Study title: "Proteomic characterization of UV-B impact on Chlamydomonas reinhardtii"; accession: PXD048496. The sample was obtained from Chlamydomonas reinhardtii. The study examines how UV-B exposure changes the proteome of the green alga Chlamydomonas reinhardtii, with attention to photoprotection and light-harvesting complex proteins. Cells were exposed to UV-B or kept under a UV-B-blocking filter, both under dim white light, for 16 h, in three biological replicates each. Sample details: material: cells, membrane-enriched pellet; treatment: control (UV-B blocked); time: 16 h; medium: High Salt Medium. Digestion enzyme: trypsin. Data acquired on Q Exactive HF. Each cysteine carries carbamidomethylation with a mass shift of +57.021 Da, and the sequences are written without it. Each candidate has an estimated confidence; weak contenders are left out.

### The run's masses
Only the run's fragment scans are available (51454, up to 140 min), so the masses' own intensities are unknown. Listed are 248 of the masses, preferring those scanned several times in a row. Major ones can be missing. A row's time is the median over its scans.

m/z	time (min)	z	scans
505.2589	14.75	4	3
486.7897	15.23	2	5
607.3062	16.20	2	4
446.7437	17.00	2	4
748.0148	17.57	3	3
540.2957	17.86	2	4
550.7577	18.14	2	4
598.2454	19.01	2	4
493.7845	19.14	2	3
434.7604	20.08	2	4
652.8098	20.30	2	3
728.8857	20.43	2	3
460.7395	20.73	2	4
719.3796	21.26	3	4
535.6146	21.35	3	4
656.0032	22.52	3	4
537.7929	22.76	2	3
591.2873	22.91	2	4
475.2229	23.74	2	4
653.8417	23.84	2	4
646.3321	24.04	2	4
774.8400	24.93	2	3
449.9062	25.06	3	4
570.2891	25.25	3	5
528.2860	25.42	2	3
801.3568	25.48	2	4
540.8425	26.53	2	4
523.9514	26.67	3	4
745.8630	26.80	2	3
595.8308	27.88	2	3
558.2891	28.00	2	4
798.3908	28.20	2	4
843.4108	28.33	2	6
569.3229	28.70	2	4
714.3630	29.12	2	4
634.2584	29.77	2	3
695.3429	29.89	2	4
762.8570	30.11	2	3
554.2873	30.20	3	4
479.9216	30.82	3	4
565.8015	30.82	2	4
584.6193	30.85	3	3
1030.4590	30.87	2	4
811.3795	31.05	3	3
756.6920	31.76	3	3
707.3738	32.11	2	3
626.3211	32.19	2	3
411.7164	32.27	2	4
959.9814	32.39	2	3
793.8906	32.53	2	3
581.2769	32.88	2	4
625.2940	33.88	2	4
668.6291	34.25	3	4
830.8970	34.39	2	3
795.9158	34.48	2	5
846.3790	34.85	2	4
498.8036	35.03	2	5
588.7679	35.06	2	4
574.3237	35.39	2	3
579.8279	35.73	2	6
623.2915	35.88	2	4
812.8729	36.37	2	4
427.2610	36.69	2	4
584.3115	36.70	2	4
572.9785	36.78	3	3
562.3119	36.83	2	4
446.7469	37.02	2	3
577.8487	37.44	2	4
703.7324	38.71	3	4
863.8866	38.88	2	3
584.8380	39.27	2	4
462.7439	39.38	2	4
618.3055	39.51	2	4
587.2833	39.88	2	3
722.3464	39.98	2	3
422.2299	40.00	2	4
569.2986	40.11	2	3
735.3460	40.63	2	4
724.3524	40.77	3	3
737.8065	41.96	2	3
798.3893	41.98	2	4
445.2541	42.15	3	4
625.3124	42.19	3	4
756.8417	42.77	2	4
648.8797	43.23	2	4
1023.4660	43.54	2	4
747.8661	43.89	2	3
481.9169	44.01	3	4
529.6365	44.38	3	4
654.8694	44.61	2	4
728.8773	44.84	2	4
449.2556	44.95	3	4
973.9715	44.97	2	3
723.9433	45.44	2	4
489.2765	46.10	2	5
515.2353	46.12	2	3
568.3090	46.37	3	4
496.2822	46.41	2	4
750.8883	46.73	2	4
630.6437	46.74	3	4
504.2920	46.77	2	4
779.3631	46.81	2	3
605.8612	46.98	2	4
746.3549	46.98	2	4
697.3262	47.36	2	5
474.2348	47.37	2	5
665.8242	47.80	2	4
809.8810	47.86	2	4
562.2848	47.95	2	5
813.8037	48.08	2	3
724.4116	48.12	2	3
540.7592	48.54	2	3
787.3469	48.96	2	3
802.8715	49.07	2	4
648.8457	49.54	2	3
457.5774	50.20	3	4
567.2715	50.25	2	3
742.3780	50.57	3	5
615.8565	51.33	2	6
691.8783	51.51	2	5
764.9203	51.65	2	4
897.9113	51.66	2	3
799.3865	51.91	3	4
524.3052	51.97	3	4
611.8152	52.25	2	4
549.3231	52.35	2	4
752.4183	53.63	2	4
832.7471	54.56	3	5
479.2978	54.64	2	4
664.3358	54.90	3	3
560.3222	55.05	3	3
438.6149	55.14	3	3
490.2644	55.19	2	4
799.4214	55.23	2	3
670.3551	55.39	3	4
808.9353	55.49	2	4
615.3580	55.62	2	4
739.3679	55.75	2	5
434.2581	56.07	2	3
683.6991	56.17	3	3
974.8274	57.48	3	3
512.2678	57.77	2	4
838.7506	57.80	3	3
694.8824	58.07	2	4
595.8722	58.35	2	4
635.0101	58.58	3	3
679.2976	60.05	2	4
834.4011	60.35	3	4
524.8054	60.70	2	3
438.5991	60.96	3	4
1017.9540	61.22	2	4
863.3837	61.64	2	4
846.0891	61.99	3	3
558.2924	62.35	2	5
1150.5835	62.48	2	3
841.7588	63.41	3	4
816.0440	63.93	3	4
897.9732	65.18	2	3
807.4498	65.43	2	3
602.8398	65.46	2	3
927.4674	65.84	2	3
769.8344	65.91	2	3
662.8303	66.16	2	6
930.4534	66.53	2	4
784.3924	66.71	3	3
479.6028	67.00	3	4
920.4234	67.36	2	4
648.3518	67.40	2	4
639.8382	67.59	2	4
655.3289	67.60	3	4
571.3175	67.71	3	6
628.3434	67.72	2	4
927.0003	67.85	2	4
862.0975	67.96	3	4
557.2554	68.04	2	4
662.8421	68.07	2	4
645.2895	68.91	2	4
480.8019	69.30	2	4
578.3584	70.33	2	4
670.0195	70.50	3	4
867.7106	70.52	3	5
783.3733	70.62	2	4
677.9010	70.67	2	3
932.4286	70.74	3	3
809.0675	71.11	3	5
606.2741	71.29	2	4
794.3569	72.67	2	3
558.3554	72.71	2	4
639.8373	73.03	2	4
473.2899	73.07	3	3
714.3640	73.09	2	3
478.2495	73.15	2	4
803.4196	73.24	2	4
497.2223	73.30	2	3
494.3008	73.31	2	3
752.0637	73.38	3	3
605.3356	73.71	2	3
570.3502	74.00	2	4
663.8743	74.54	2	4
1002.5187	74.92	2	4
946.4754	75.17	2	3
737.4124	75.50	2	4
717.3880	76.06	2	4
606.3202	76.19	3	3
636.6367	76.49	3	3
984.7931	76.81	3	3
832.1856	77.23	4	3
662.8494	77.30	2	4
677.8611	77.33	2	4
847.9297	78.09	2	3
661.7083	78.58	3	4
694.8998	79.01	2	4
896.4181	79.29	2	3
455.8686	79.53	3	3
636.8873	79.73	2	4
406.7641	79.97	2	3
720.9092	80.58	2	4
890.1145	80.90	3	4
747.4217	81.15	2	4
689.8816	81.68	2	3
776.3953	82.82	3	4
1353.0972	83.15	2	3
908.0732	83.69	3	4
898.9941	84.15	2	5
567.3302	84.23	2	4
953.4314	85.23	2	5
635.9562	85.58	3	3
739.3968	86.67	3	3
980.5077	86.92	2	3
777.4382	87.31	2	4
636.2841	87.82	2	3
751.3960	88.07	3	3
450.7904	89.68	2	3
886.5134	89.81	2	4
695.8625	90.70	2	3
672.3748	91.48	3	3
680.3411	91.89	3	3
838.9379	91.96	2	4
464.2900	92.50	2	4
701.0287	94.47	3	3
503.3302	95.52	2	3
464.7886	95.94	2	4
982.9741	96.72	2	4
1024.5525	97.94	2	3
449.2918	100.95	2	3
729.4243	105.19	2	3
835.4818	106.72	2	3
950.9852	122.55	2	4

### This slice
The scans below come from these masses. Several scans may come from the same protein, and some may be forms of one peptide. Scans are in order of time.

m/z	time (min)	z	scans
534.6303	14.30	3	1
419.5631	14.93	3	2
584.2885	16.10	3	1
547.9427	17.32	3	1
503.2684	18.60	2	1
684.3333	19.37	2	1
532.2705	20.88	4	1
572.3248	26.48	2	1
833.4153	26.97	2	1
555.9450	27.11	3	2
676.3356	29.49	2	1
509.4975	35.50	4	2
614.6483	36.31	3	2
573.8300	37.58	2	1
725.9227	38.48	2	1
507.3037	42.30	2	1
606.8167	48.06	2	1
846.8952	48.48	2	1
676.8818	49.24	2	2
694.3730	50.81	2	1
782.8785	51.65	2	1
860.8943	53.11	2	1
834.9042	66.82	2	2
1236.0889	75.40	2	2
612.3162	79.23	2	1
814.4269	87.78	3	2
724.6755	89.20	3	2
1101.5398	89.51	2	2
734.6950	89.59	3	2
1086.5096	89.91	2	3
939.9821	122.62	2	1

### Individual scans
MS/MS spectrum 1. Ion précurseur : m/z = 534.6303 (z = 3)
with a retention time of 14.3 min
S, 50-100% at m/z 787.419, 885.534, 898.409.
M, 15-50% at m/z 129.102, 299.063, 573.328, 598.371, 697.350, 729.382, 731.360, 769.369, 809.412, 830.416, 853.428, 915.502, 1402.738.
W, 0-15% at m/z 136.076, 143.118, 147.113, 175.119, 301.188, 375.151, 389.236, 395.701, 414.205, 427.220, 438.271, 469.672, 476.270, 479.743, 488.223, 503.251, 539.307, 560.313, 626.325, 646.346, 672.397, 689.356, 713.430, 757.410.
Matches:
1) AKSSEALKDVPSLEK	99%
Fragment ions: 129.102 = y1-H2O, 147.113 = y1, 375.151 = int. SSEA, 389.236 = y3, 427.220 = int. PSLE, 476.270 = y4, 503.251 = b5, 573.328 = y5, 672.397 = y6, 757.410 = y14-NH3²⁺, 787.419 = y7, 915.502 = y8, 1402.738 = y13

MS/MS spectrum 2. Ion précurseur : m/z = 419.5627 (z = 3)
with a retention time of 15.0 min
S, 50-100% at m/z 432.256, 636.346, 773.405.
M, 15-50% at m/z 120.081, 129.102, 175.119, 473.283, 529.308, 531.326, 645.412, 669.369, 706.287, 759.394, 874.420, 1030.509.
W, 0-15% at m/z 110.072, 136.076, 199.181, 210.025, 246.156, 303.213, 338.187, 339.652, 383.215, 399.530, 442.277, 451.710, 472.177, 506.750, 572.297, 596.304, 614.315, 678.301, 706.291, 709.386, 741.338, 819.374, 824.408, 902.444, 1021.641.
Matches:
1) IIGAEHYNIAR	99%
Fragment ions: 110.072 = immonium H, 136.076 = immonium Y, 175.119 = y1, 199.181 = a2, 246.156 = y2, 473.283 = y4, 506.750 = y9-H2O²⁺, 572.297 = y10²⁺, 636.346 = y5, 773.405 = y6, 902.444 = y7, 1030.509 = y9

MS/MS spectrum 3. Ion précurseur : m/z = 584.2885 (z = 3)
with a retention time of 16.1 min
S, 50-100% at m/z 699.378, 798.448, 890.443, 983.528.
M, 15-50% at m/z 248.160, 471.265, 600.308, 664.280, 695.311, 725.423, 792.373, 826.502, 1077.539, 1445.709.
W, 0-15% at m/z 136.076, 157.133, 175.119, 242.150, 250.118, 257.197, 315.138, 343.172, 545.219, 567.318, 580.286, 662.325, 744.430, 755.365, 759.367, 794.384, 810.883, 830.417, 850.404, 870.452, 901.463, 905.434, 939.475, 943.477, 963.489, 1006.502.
Matches:
1) IQADVM[Oxidation]ATLKDDADTK	90%
Fragment ions: 242.150 = b2, 248.160 = y2, 662.325 = y12²⁺, 664.280 = y6, 792.373 = y7, 1006.502 = y9, 1077.539 = y10, 1445.709 = y14-CH4SO
Further peaks fit a co-eluting peptide: ALGQVVEQAPR (2+, m/z 584.33): 175.119 = y1, 471.265 = y4, 600.308 = y5, 699.378 = y6, 798.448 = y7, 983.528 = y9

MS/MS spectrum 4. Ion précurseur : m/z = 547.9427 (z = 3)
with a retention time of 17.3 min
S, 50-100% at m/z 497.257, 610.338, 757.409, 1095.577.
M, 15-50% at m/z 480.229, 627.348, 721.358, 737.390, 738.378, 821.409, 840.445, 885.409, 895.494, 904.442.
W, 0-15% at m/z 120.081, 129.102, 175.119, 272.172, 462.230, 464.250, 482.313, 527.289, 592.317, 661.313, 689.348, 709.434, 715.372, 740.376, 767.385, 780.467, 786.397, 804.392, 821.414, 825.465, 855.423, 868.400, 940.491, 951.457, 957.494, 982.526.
Matches:
1) [Gln->pyro-Glu]-QLKEQQM[Oxidation]FIQGHR	90%
Fragment ions: 120.081 = immonium F, 175.119 = y1, 464.250 = b4-H2O, 480.229 = y4-NH3, 497.257 = y4, 610.338 = y5, 721.358 = b6-NH3, 738.378 = b6, 740.376 = y6-NH3, 757.409 = y6, 821.409 = p²⁺, 821.414 = b7-CH4SO, 840.445 = y7-CH4SO, 885.409 = b7, 904.442 = y7

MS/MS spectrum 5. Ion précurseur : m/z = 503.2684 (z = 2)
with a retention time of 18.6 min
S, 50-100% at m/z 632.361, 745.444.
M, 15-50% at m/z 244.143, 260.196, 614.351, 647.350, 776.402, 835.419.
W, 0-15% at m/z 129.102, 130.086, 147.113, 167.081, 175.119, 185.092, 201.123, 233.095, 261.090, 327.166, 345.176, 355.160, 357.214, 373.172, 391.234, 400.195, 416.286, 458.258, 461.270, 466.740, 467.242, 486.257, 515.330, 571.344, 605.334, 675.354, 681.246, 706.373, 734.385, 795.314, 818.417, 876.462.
Matches:
1) EMIESGVIK	99%
Fragment ions: 129.102 = y1-H2O, 130.086 = y1-NH3, 147.113 = y1, 233.095 = a2, 260.196 = y2, 261.090 = b2, 357.214 = int. SGVI, 373.172 = int. ESGV, 416.286 = y4, 614.351 = y6-H2O, 632.361 = y6, 745.444 = y7

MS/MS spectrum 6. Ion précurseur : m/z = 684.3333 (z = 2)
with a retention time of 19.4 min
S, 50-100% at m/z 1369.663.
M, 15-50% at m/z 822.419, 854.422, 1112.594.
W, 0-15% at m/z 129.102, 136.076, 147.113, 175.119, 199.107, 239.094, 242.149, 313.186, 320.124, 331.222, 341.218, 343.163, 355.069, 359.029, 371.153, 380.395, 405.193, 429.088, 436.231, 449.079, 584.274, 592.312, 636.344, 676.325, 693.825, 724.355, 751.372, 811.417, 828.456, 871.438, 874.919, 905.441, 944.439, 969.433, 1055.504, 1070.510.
Matches:
1) LSPTM[Oxidation]ADYGQLR	99%
Fragment ions: 136.076 = immonium Y, 175.119 = y1, 584.274 = y10²⁺, 636.344 = y5, 751.372 = y6, 822.419 = y7, 905.441 = y8-CH4SO, 969.433 = y8

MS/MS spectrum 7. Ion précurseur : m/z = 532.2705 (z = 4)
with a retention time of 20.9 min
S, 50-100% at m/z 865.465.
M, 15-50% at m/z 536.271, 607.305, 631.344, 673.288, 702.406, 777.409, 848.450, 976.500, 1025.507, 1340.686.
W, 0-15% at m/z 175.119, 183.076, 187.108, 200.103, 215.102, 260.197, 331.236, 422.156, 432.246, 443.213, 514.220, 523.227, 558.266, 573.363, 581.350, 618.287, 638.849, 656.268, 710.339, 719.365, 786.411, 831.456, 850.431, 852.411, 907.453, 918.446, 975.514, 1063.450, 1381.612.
Matches:
1) TREGNDLYREM[Oxidation]IESGVIK	90%
Fragment ions: 260.197 = y2, 558.266 = b5, 656.268 = b6-NH3, 673.288 = b6, 1340.686 = y11, 1381.612 = b11
Further peaks fit a co-eluting peptide: DVAGLAPYEK (2+, m/z 531.78): 215.102 = b2, 536.271 = y4, 607.305 = y5, 777.409 = y7, 848.450 = y8

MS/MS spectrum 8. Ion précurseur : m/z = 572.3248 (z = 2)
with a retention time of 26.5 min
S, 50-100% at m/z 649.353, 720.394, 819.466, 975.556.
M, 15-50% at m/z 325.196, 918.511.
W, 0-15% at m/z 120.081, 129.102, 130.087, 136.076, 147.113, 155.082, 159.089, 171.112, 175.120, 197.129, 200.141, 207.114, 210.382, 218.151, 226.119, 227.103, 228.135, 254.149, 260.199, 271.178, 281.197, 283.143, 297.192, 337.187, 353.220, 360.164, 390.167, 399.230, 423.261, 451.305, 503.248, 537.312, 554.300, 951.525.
Matches:
1) APGVVAPEYLK	99%
Fragment ions: 129.102 = y1-H2O, 130.087 = y1-NH3, 136.076 = immonium Y, 147.113 = y1, 155.082 = int. PG, 171.112 = int. VA, 226.119 = b3, 227.103 = int. PE, 254.149 = int. PGV, 260.199 = y2, 353.220 = int. PGVV, 390.167 = int. PEY, 423.261 = y3, 503.248 = int. PEYL, 649.353 = y5, 720.394 = y6, 819.466 = y7, 975.556 = y9

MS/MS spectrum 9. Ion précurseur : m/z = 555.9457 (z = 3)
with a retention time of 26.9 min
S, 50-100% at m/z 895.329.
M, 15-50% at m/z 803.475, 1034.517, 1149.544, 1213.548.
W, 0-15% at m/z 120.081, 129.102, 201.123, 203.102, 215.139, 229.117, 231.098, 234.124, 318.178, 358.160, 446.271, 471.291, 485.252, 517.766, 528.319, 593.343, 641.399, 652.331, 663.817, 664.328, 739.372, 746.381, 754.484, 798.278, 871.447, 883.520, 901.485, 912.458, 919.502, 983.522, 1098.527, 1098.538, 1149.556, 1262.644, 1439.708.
Matches:
1) NFGSVNEDPIFKGNK	90%
Fragment ions: 120.081 = immonium F, 129.102 = y1-H2O, 234.124 = a2, 318.178 = y3, 446.271 = y4, 593.343 = y5, 803.475 = y7, 901.485 = y8-NH3
Further peaks fit a co-eluting peptide: VEEILGPINK (2+, m/z 556.32): 229.117 = b2, 358.160 = b3, 471.291 = y4, 641.399 = y6, 754.484 = y7, 883.520 = y8

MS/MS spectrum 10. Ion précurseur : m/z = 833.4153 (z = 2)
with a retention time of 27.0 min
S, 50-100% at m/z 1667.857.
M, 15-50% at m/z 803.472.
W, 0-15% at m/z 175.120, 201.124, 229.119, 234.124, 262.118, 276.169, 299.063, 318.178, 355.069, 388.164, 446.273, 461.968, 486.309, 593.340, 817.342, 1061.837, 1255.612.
Same neutral mass as scan 9, in a different charge state and at about the same time. Recurring here: that scan's y3, y4, y5 and y7.
Matches:
1) NFGSVNEDPIFKGNK	90%
Fragment ions: 234.124 = a2, 262.118 = b2, 318.178 = y3, 388.164 = b4-H2O, 446.273 = y4, 486.309 = int. PIFK, 593.340 = y5, 803.472 = y7

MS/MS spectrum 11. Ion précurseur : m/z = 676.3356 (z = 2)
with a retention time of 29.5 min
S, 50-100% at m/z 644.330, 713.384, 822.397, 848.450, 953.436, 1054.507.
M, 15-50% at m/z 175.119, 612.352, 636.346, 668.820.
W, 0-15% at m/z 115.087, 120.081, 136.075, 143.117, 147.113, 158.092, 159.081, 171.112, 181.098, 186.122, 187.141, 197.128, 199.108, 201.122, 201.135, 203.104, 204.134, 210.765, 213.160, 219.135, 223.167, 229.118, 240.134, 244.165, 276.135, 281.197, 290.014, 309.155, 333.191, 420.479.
Compared with scan 6, the neutral mass is about 16.00 Da lighter. The peaks in common include that scan's y1 and y5. Moved by the same mass: that scan's y8 to 953.436.
Matches:
1) LSPTMADYGQLR	99%
Fragment ions: 136.075 = immonium Y, 158.092 = y1-NH3, 171.112 = int. PT-CO, 175.119 = y1, 181.098 = int. PT-H2O, 199.108 = int. PT, 201.122 = b2, 636.346 = y5, 822.397 = y7, 953.436 = y8, 1054.507 = y9

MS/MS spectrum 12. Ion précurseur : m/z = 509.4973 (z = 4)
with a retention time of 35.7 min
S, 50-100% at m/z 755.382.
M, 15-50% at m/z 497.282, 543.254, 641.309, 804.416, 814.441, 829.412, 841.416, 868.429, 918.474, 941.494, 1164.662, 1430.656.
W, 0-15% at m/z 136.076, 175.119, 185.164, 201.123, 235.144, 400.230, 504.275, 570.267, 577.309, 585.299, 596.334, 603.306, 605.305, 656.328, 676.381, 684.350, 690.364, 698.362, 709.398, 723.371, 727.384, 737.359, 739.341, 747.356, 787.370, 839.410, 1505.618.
Matches:
1) VLDDVSTHYHNLATM[Oxidation]FR	90%
Fragment ions: 136.076 = immonium Y, 175.119 = y1, 185.164 = a2, 570.267 = y4, 577.309 = y5-CH4SO, 641.309 = y5, 737.359 = y6-NH3, 747.356 = y12²⁺, 868.429 = y7, 941.494 = y8-CH4SO

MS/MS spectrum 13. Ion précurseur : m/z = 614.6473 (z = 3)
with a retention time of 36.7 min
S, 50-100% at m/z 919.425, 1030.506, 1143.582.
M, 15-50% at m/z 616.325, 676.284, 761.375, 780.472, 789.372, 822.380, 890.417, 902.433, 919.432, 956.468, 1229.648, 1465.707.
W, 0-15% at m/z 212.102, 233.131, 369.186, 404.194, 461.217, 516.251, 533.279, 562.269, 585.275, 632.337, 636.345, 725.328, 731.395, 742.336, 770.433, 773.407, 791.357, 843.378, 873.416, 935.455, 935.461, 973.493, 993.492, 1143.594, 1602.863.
Compared with scan 2, the neutral mass is about 585.25 Da heavier. Shared peaks include that scan's y5, y6, y7 and y9.
Matches:
1) M[Oxidation]LNPNIIGAEHYNIAR	90%
Fragment ions: 233.131 = a2, 636.345 = y5, 773.407 = y6, 902.433 = y7, 956.468 = y8-NH3, 973.493 = y8, 1030.506 = y9, 1143.594 = y10, 1465.707 = b13-H2O

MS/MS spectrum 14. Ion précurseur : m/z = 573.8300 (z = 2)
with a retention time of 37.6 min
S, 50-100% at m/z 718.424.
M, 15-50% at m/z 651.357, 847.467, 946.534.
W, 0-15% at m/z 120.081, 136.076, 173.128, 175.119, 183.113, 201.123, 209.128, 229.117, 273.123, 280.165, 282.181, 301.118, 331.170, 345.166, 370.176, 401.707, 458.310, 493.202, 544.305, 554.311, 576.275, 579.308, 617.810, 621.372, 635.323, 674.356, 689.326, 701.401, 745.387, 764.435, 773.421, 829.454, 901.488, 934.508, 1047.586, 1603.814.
Matches:
1) VTVEPYAVLR	99%
Fragment ions: 136.076 = immonium Y, 173.128 = a2, 175.119 = y1, 183.113 = b2-H2O, 201.123 = b2, 229.117 = int. VE, 282.181 = b3-H2O, 458.310 = y4, 621.372 = y5, 701.401 = y6-NH3, 718.424 = y6, 829.454 = y7-H2O, 847.467 = y7, 946.534 = y8, 1047.586 = y9

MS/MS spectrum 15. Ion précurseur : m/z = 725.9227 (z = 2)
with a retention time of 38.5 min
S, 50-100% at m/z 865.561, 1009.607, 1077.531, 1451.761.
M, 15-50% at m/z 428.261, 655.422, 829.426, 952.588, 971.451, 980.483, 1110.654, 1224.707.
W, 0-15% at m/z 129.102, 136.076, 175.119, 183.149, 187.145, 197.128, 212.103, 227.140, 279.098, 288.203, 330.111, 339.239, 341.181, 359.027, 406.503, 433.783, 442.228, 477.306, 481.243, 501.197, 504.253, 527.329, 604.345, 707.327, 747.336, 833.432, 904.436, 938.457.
Matches:
1) [Formyl]-VVNTGSPIKVPVGR	90%
Fragment ions: 175.119 = y1, 197.128 = int. VP, 227.140 = b2, 339.239 = int. PIK, 341.181 = b3, 428.261 = y4, 442.228 = b4, 481.243 = b5-H2O, 527.329 = y5, 604.345 = y12-NH3²⁺, 655.422 = y6, 865.561 = y8, 952.588 = y9, 1009.607 = y10, 1110.654 = y11, 1224.707 = y12

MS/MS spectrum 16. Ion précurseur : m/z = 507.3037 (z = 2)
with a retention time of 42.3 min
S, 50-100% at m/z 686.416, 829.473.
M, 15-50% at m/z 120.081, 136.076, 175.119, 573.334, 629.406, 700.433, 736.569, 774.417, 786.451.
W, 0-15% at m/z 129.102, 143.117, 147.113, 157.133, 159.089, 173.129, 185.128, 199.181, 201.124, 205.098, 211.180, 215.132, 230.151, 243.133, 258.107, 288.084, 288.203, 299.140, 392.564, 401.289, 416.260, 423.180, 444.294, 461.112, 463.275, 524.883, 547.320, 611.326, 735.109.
Matches:
1) ALEAVELIR	99%
Fragment ions: 157.133 = a2, 175.119 = y1, 185.128 = b2, 288.203 = y2, 401.289 = y3, 463.275 = y8-NH3²⁺, 629.406 = y5, 700.433 = y6, 829.473 = y7

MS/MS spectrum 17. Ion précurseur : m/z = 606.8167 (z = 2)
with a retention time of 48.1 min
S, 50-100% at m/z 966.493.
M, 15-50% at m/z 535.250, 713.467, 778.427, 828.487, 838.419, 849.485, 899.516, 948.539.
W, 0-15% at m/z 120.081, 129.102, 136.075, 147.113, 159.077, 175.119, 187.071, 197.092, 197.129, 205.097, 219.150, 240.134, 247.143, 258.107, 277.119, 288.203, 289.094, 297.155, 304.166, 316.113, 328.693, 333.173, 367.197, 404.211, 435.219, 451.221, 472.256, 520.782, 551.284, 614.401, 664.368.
Matches:
1) VFGASSLFAADK	99%
Fragment ions: 120.081 = immonium F, 129.102 = y1-H2O, 147.113 = y1, 219.150 = a2, 247.143 = b2, 258.107 = int. AAD, 304.166 = b3, 333.173 = y3, 367.197 = y7-H2O²⁺, 404.211 = y4, 551.284 = y5, 664.368 = y6, 838.419 = y8, 966.493 = y10

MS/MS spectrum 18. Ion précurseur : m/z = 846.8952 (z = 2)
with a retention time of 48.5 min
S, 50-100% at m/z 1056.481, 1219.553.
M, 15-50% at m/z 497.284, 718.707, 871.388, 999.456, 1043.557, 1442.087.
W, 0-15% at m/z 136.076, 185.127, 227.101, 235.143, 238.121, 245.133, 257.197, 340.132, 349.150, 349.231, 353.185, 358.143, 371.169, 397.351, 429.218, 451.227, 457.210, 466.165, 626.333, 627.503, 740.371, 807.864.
Matches:
1) CTLVYGQMNEPPGAR	90%
Fragment ions: 136.076 = immonium Y, 227.101 = int. EP, 349.150 = int. YGQ, 497.284 = y5, 626.333 = y6, 740.371 = y7, 999.456 = y9, 1056.481 = y10, 1219.553 = y11

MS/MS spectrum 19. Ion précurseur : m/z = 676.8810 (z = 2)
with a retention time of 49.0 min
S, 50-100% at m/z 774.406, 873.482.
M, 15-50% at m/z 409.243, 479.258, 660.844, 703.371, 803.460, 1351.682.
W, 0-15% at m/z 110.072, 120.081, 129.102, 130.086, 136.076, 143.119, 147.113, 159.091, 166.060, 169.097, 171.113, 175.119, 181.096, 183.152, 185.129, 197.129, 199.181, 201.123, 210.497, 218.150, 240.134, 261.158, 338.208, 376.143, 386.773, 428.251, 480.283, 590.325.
Matches:
1) [Gln->pyro-Glu]-QLLAAVAGDEVRK	99%
Fragment ions: 129.102 = y1-H2O, 130.086 = y1-NH3, 143.119 = int. AV-CO, 147.113 = y1, 171.113 = int. AV, 185.129 = int. LA, 197.129 = a2, 338.208 = b3, 409.243 = b4, 480.283 = b5, 703.371 = y6, 774.406 = y7, 873.482 = y8

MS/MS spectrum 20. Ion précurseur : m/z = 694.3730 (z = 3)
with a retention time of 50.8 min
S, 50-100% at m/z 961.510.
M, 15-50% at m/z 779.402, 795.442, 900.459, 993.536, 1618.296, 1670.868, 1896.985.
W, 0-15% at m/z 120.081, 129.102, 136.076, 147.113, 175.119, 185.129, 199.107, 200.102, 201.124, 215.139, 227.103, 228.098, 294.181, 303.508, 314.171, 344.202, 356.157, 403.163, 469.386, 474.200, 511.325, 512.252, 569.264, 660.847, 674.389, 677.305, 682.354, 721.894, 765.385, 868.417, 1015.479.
Matches:
1) LAPELDAAIERGDSVAVAGAR	85%
Fragment ions: 175.119 = y1, 185.129 = b2, 200.102 = int. AGA, 314.171 = int. AIE, 721.894 = y15²⁺, 779.402 = y16²⁺, 900.459 = y18²⁺, 1670.868 = y17, 1896.985 = y19

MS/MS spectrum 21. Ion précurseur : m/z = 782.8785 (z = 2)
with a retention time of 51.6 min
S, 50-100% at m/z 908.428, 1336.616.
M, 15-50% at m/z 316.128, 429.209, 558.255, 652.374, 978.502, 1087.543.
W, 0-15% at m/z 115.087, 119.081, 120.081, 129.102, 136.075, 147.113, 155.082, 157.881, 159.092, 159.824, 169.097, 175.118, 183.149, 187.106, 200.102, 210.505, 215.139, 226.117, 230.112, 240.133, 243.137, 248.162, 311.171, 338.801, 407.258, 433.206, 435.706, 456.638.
Matches:
1) [Formyl]-TWIEVSGSSASDVAK	40%
Fragment ions: 129.102 = y1-H2O, 147.113 = y1, 159.092 = immonium W, 316.128 = b2, 429.209 = b3, 558.255 = b4, 908.428 = y10

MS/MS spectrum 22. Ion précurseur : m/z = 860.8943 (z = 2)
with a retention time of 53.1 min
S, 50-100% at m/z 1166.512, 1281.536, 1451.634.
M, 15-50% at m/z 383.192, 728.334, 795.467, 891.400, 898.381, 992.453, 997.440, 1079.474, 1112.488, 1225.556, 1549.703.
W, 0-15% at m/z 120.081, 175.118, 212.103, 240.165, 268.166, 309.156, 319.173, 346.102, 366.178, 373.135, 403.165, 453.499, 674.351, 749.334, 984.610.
Matches: unidentified

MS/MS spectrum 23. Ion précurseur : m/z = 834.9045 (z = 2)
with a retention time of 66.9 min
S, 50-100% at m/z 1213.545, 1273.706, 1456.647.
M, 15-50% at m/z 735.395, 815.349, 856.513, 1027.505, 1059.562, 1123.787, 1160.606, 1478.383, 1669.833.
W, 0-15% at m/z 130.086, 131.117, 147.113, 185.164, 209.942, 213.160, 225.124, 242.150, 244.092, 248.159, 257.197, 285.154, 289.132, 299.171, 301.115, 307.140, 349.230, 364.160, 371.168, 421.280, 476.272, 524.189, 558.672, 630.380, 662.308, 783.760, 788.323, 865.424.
Matches:
1) LVDQGEYEWINFR	90%
Fragment ions: 185.164 = a2, 213.160 = b2, 301.115 = int. DQG, 662.308 = y10-H2O²⁺, 735.395 = y5, 1027.505 = y7, 1213.545 = y9, 1456.647 = y11

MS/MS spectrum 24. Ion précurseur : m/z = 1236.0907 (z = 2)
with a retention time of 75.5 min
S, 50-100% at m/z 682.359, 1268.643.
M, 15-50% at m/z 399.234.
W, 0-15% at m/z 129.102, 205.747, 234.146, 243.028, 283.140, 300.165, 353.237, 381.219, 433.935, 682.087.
Matches:
1) GNKVPNPEM[Oxidation]GYPGGIFDPFGFSK	90%
Fragment ions: 129.102 = y1-H2O, 234.146 = y2, 283.140 = b3-NH3, 300.165 = b3, 381.219 = y3, 399.234 = b4, 682.359 = y6, 1268.643 = y12

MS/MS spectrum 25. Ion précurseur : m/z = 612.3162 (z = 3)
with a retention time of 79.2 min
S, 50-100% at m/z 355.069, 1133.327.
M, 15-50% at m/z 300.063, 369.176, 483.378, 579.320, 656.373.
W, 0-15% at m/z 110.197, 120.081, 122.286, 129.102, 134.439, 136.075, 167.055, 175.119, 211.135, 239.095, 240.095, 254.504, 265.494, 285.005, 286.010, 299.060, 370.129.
Matches: no peptide assigned

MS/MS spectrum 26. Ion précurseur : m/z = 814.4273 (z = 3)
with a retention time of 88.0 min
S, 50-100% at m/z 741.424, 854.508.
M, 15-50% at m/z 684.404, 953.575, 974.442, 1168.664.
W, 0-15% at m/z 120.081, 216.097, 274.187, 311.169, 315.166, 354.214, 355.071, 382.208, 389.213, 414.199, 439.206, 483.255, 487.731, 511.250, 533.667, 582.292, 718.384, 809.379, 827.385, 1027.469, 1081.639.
Matches:
1) AEPAAAATTDAGFVSQVIGPVVDVR	90%
Fragment ions: 120.081 = immonium F, 216.097 = int. SQ, 274.187 = y2, 311.169 = int. PAAA, 315.166 = int. VSQ, 382.208 = int. PAAAA, 389.213 = y3, 483.255 = a6, 511.250 = b6, 582.292 = b7, 684.404 = y6, 741.424 = y7, 854.508 = y8, 953.575 = y9, 1027.469 = b12, 1081.639 = y10, 1168.664 = y11

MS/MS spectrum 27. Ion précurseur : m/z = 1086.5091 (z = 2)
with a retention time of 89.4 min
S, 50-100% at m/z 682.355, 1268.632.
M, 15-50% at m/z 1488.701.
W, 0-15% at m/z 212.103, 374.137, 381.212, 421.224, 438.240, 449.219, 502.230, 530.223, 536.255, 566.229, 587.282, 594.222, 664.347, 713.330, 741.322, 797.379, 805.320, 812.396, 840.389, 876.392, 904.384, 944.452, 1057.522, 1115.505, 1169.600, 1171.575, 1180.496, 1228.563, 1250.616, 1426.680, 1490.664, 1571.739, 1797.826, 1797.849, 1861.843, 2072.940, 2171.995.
Compared with scan 24, this peptide measures about 299.16 Da lighter. Shared peaks include that scan's y3, y6 and y12.
Matches:
1) VPNPEM[Oxidation]GYPGGIFDPFGFSK	99%
Fragment ions: 212.103 = int. PN, 374.137 = int. PEM[Oxidation], 381.212 = y3, 438.240 = y4, 449.219 = int. PFGF, 587.282 = int. PGGIFD, 594.222 = int. PEM[Oxidation]GY, 664.347 = y6-H2O, 682.355 = y6, 713.330 = a7, 741.322 = b7, 797.379 = y7, 840.389 = b8-CH4SO, 876.392 = a8, 904.384 = b8, 944.452 = y8, 1057.522 = y9, 1171.575 = y11, 1228.563 = b12, 1250.616 = y12-H2O, 1268.632 = y12, 1488.701 = y14, 1490.664 = b14, 1797.849 = y17-CH4SO, 1861.843 = y17, 2072.940 = y19, 2171.995 = p

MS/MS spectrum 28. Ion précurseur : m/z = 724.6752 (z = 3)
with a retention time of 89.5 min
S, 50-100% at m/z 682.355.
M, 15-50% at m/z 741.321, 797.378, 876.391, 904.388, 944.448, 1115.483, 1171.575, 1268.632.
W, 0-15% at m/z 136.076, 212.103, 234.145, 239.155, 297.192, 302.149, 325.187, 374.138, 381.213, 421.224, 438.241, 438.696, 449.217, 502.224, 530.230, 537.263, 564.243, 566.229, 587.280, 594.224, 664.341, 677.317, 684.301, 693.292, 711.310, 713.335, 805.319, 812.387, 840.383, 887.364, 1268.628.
Same neutral mass as scan 27, at another charge and at about the same time. The peaks in common include that scan's b7, b8, y3, y6, y7, y8, y11 and y12.
Matches:
1) VPNPEM[Oxidation]GYPGGIFDPFGFSK	99%
Fragment ions: 136.076 = immonium Y, 212.103 = int. PN, 234.145 = y2, 302.149 = int. PFG, 325.187 = int. PGGI, 374.138 = int. PEM[Oxidation], 381.213 = y3, 449.217 = int. PFGF, 537.263 = b5, 587.280 = int. PGGIFD, 594.224 = int. PEM[Oxidation]GY, 664.341 = y6-H2O, 682.355 = y6, 684.301 = b6, 741.321 = b7, 797.378 = y7, 840.383 = b8-CH4SO, 876.391 = a8, 887.364 = b8-NH3, 904.388 = b8, 944.448 = y8, 1115.483 = b11, 1171.575 = y11, 1268.632 = y12

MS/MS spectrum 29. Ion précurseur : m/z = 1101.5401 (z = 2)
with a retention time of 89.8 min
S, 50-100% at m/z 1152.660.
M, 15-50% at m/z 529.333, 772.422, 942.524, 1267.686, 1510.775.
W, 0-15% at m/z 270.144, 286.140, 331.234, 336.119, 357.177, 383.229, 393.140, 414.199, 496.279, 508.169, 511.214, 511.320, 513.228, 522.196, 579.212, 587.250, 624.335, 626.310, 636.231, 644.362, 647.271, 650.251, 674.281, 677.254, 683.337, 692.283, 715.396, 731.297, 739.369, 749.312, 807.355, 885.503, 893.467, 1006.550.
Matches:
1) GDLAGDYGWDPLGLGADPTALK	99%
Fragment ions: 270.144 = int. PTA, 286.140 = b3, 331.234 = y3, 336.119 = int. GDY, 357.177 = b4, 383.229 = int. PTAL, 393.140 = int. GDYG, 414.199 = b5, 511.214 = b6-H2O, 511.320 = y5-H2O, 522.196 = int. DYGW, 529.333 = y5, 644.362 = y6, 674.281 = b7-H2O, 692.283 = b7, 715.396 = y7, 731.297 = b8-H2O, 749.312 = b8, 772.422 = y8, 885.503 = y9, 942.524 = y10, 1152.660 = y12, 1267.686 = y13, 1510.775 = y15

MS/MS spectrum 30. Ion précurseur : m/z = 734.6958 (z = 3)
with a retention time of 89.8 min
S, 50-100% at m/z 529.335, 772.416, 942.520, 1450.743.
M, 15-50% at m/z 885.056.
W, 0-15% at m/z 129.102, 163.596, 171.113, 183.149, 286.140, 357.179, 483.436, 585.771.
Same neutral mass as scan 29, at another charge and at about the same time. Recurring here: that scan's b3, b4, y5, y8 and y10.
Matches:
1) GDLAGDYGWDPLGLGADPTALK	60%
Fragment ions: 129.102 = y1-H2O, 171.113 = int. LG, 286.140 = b3, 357.179 = b4, 529.335 = y5, 772.416 = y8, 942.520 = y10

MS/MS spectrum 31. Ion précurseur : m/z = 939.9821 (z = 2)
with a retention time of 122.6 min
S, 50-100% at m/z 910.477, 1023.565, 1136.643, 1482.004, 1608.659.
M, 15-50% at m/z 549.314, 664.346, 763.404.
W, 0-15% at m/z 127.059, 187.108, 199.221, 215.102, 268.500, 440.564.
Matches:
1) DVEGQDVLLFVDNIFR	90%
Fragment ions: 187.108 = a2, 215.102 = b2, 549.314 = y4, 664.346 = y5, 763.404 = y6, 910.477 = y7, 1023.565 = y8, 1136.643 = y9

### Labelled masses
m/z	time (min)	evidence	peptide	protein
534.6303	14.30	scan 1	AKSSEALKDVPSLEK	ATP2
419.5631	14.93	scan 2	IIGAEHYNIAR	ATP2
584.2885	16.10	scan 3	IQADVM[Oxidation]ATLKDDADTK	Uncharacterized protein (A0A2K3CTP3)
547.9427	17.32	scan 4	[Gln->pyro-Glu]-QLKEQQM[Oxidation]FIQGHR	Translocon Sec61/SecY plug domain-containing protein (A8IEL6)
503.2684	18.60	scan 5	EMIESGVIK	ATP2
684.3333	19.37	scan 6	LSPTM[Oxidation]ADYGQLR	Cytochrome P450 (A0A2K3DHB8)
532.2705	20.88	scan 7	TREGNDLYREM[Oxidation]IESGVIK	ATP2
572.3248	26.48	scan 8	APGVVAPEYLK	LhcI-3
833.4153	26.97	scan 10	NFGSVNEDPIFKGNK	LhcI-3
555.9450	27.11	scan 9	NFGSVNEDPIFKGNK	LhcI-3
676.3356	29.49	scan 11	LSPTMADYGQLR	Cytochrome P450 (A0A2K3DHB8)
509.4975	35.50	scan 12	VLDDVSTHYHNLATM[Oxidation]FR	Uncharacterized protein (A8JFK6)
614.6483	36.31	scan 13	M[Oxidation]LNPNIIGAEHYNIAR	ATP2
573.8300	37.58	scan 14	VTVEPYAVLR	Uncharacterized protein (A8JFK6)
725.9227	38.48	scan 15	[Formyl]-VVNTGSPIKVPVGR	ATP2
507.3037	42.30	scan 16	ALEAVELIR	Cytochrome P450 (A0A2K3DHB8)
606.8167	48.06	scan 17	VFGASSLFAADK	Cytochrome P450 (A0A2K3DHB8)
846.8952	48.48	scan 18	CTLVYGQMNEPPGAR	ATP2
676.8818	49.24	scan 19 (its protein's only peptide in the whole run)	[Gln->pyro-Glu]-QLLAAVAGDEVRK	Exportin-5 C-terminal domain-containing protein (A0A2K3D946) (rests on one peptide)
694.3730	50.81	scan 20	LAPELDAAIERGDSVAVAGAR	Uncharacterized protein (A0A2K3D2L5)
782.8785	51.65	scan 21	[Formyl]-TWIEVSGSSASDVAK (only a guess)	Translocon Sec61/SecY plug domain-containing protein (A8IEL6), if the peptide is right
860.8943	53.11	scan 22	unknown	-
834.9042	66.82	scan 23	LVDQGEYEWINFR	Uncharacterized protein (A8JFK6)
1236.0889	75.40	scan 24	GNKVPNPEM[Oxidation]GYPGGIFDPFGFSK	LhcI-3
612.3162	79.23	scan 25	unknown	-
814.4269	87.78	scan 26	AEPAAAATTDAGFVSQVIGPVVDVR	ATP2
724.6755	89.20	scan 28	VPNPEM[Oxidation]GYPGGIFDPFGFSK	LhcI-3
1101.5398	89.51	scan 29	GDLAGDYGWDPLGLGADPTALK	LhcI-3
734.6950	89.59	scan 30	GDLAGDYGWDPLGLGADPTALK (uncertain)	LhcI-3, if the peptide is right
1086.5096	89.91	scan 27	VPNPEM[Oxidation]GYPGGIFDPFGFSK	LhcI-3
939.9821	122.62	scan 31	DVEGQDVLLFVDNIFR	ATP2

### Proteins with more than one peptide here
- Scans 1, 2, 5, 7, 13, 15, 18, 26 and 31: 9 peptides of ATP synthase subunit beta, mitochondrial (ATP2, P38482). These scans cover residues 27-51, 102-115, 217-234, 244-258, 274-289, 386-401 and 516-530 of its 574 residues.
- Scans 6, 11, 16 and 17: 3 peptides of Cytochrome P450 (CHLRE_08g373100v5, A0A2K3DHB8). These scans cover residues 198-209, 289-297 and 411-422 of its 586 residues.
- Scans 8, 9, 10, 24, 27, 28 and 29: 5 peptides of Chlorophyll a-b binding protein, chloroplastic (LhcI-3, Q75VY8). These scans cover residues 36-68 and 142-176 of its 257 residues. Scan 30 may belong here too.
- Scans 12, 14 and 23: 3 peptides of Uncharacterized protein (CHLRE_06g293850v5, A8JFK6). These scans cover residues 137-146, 211-227 and 247-259 of its 279 residues.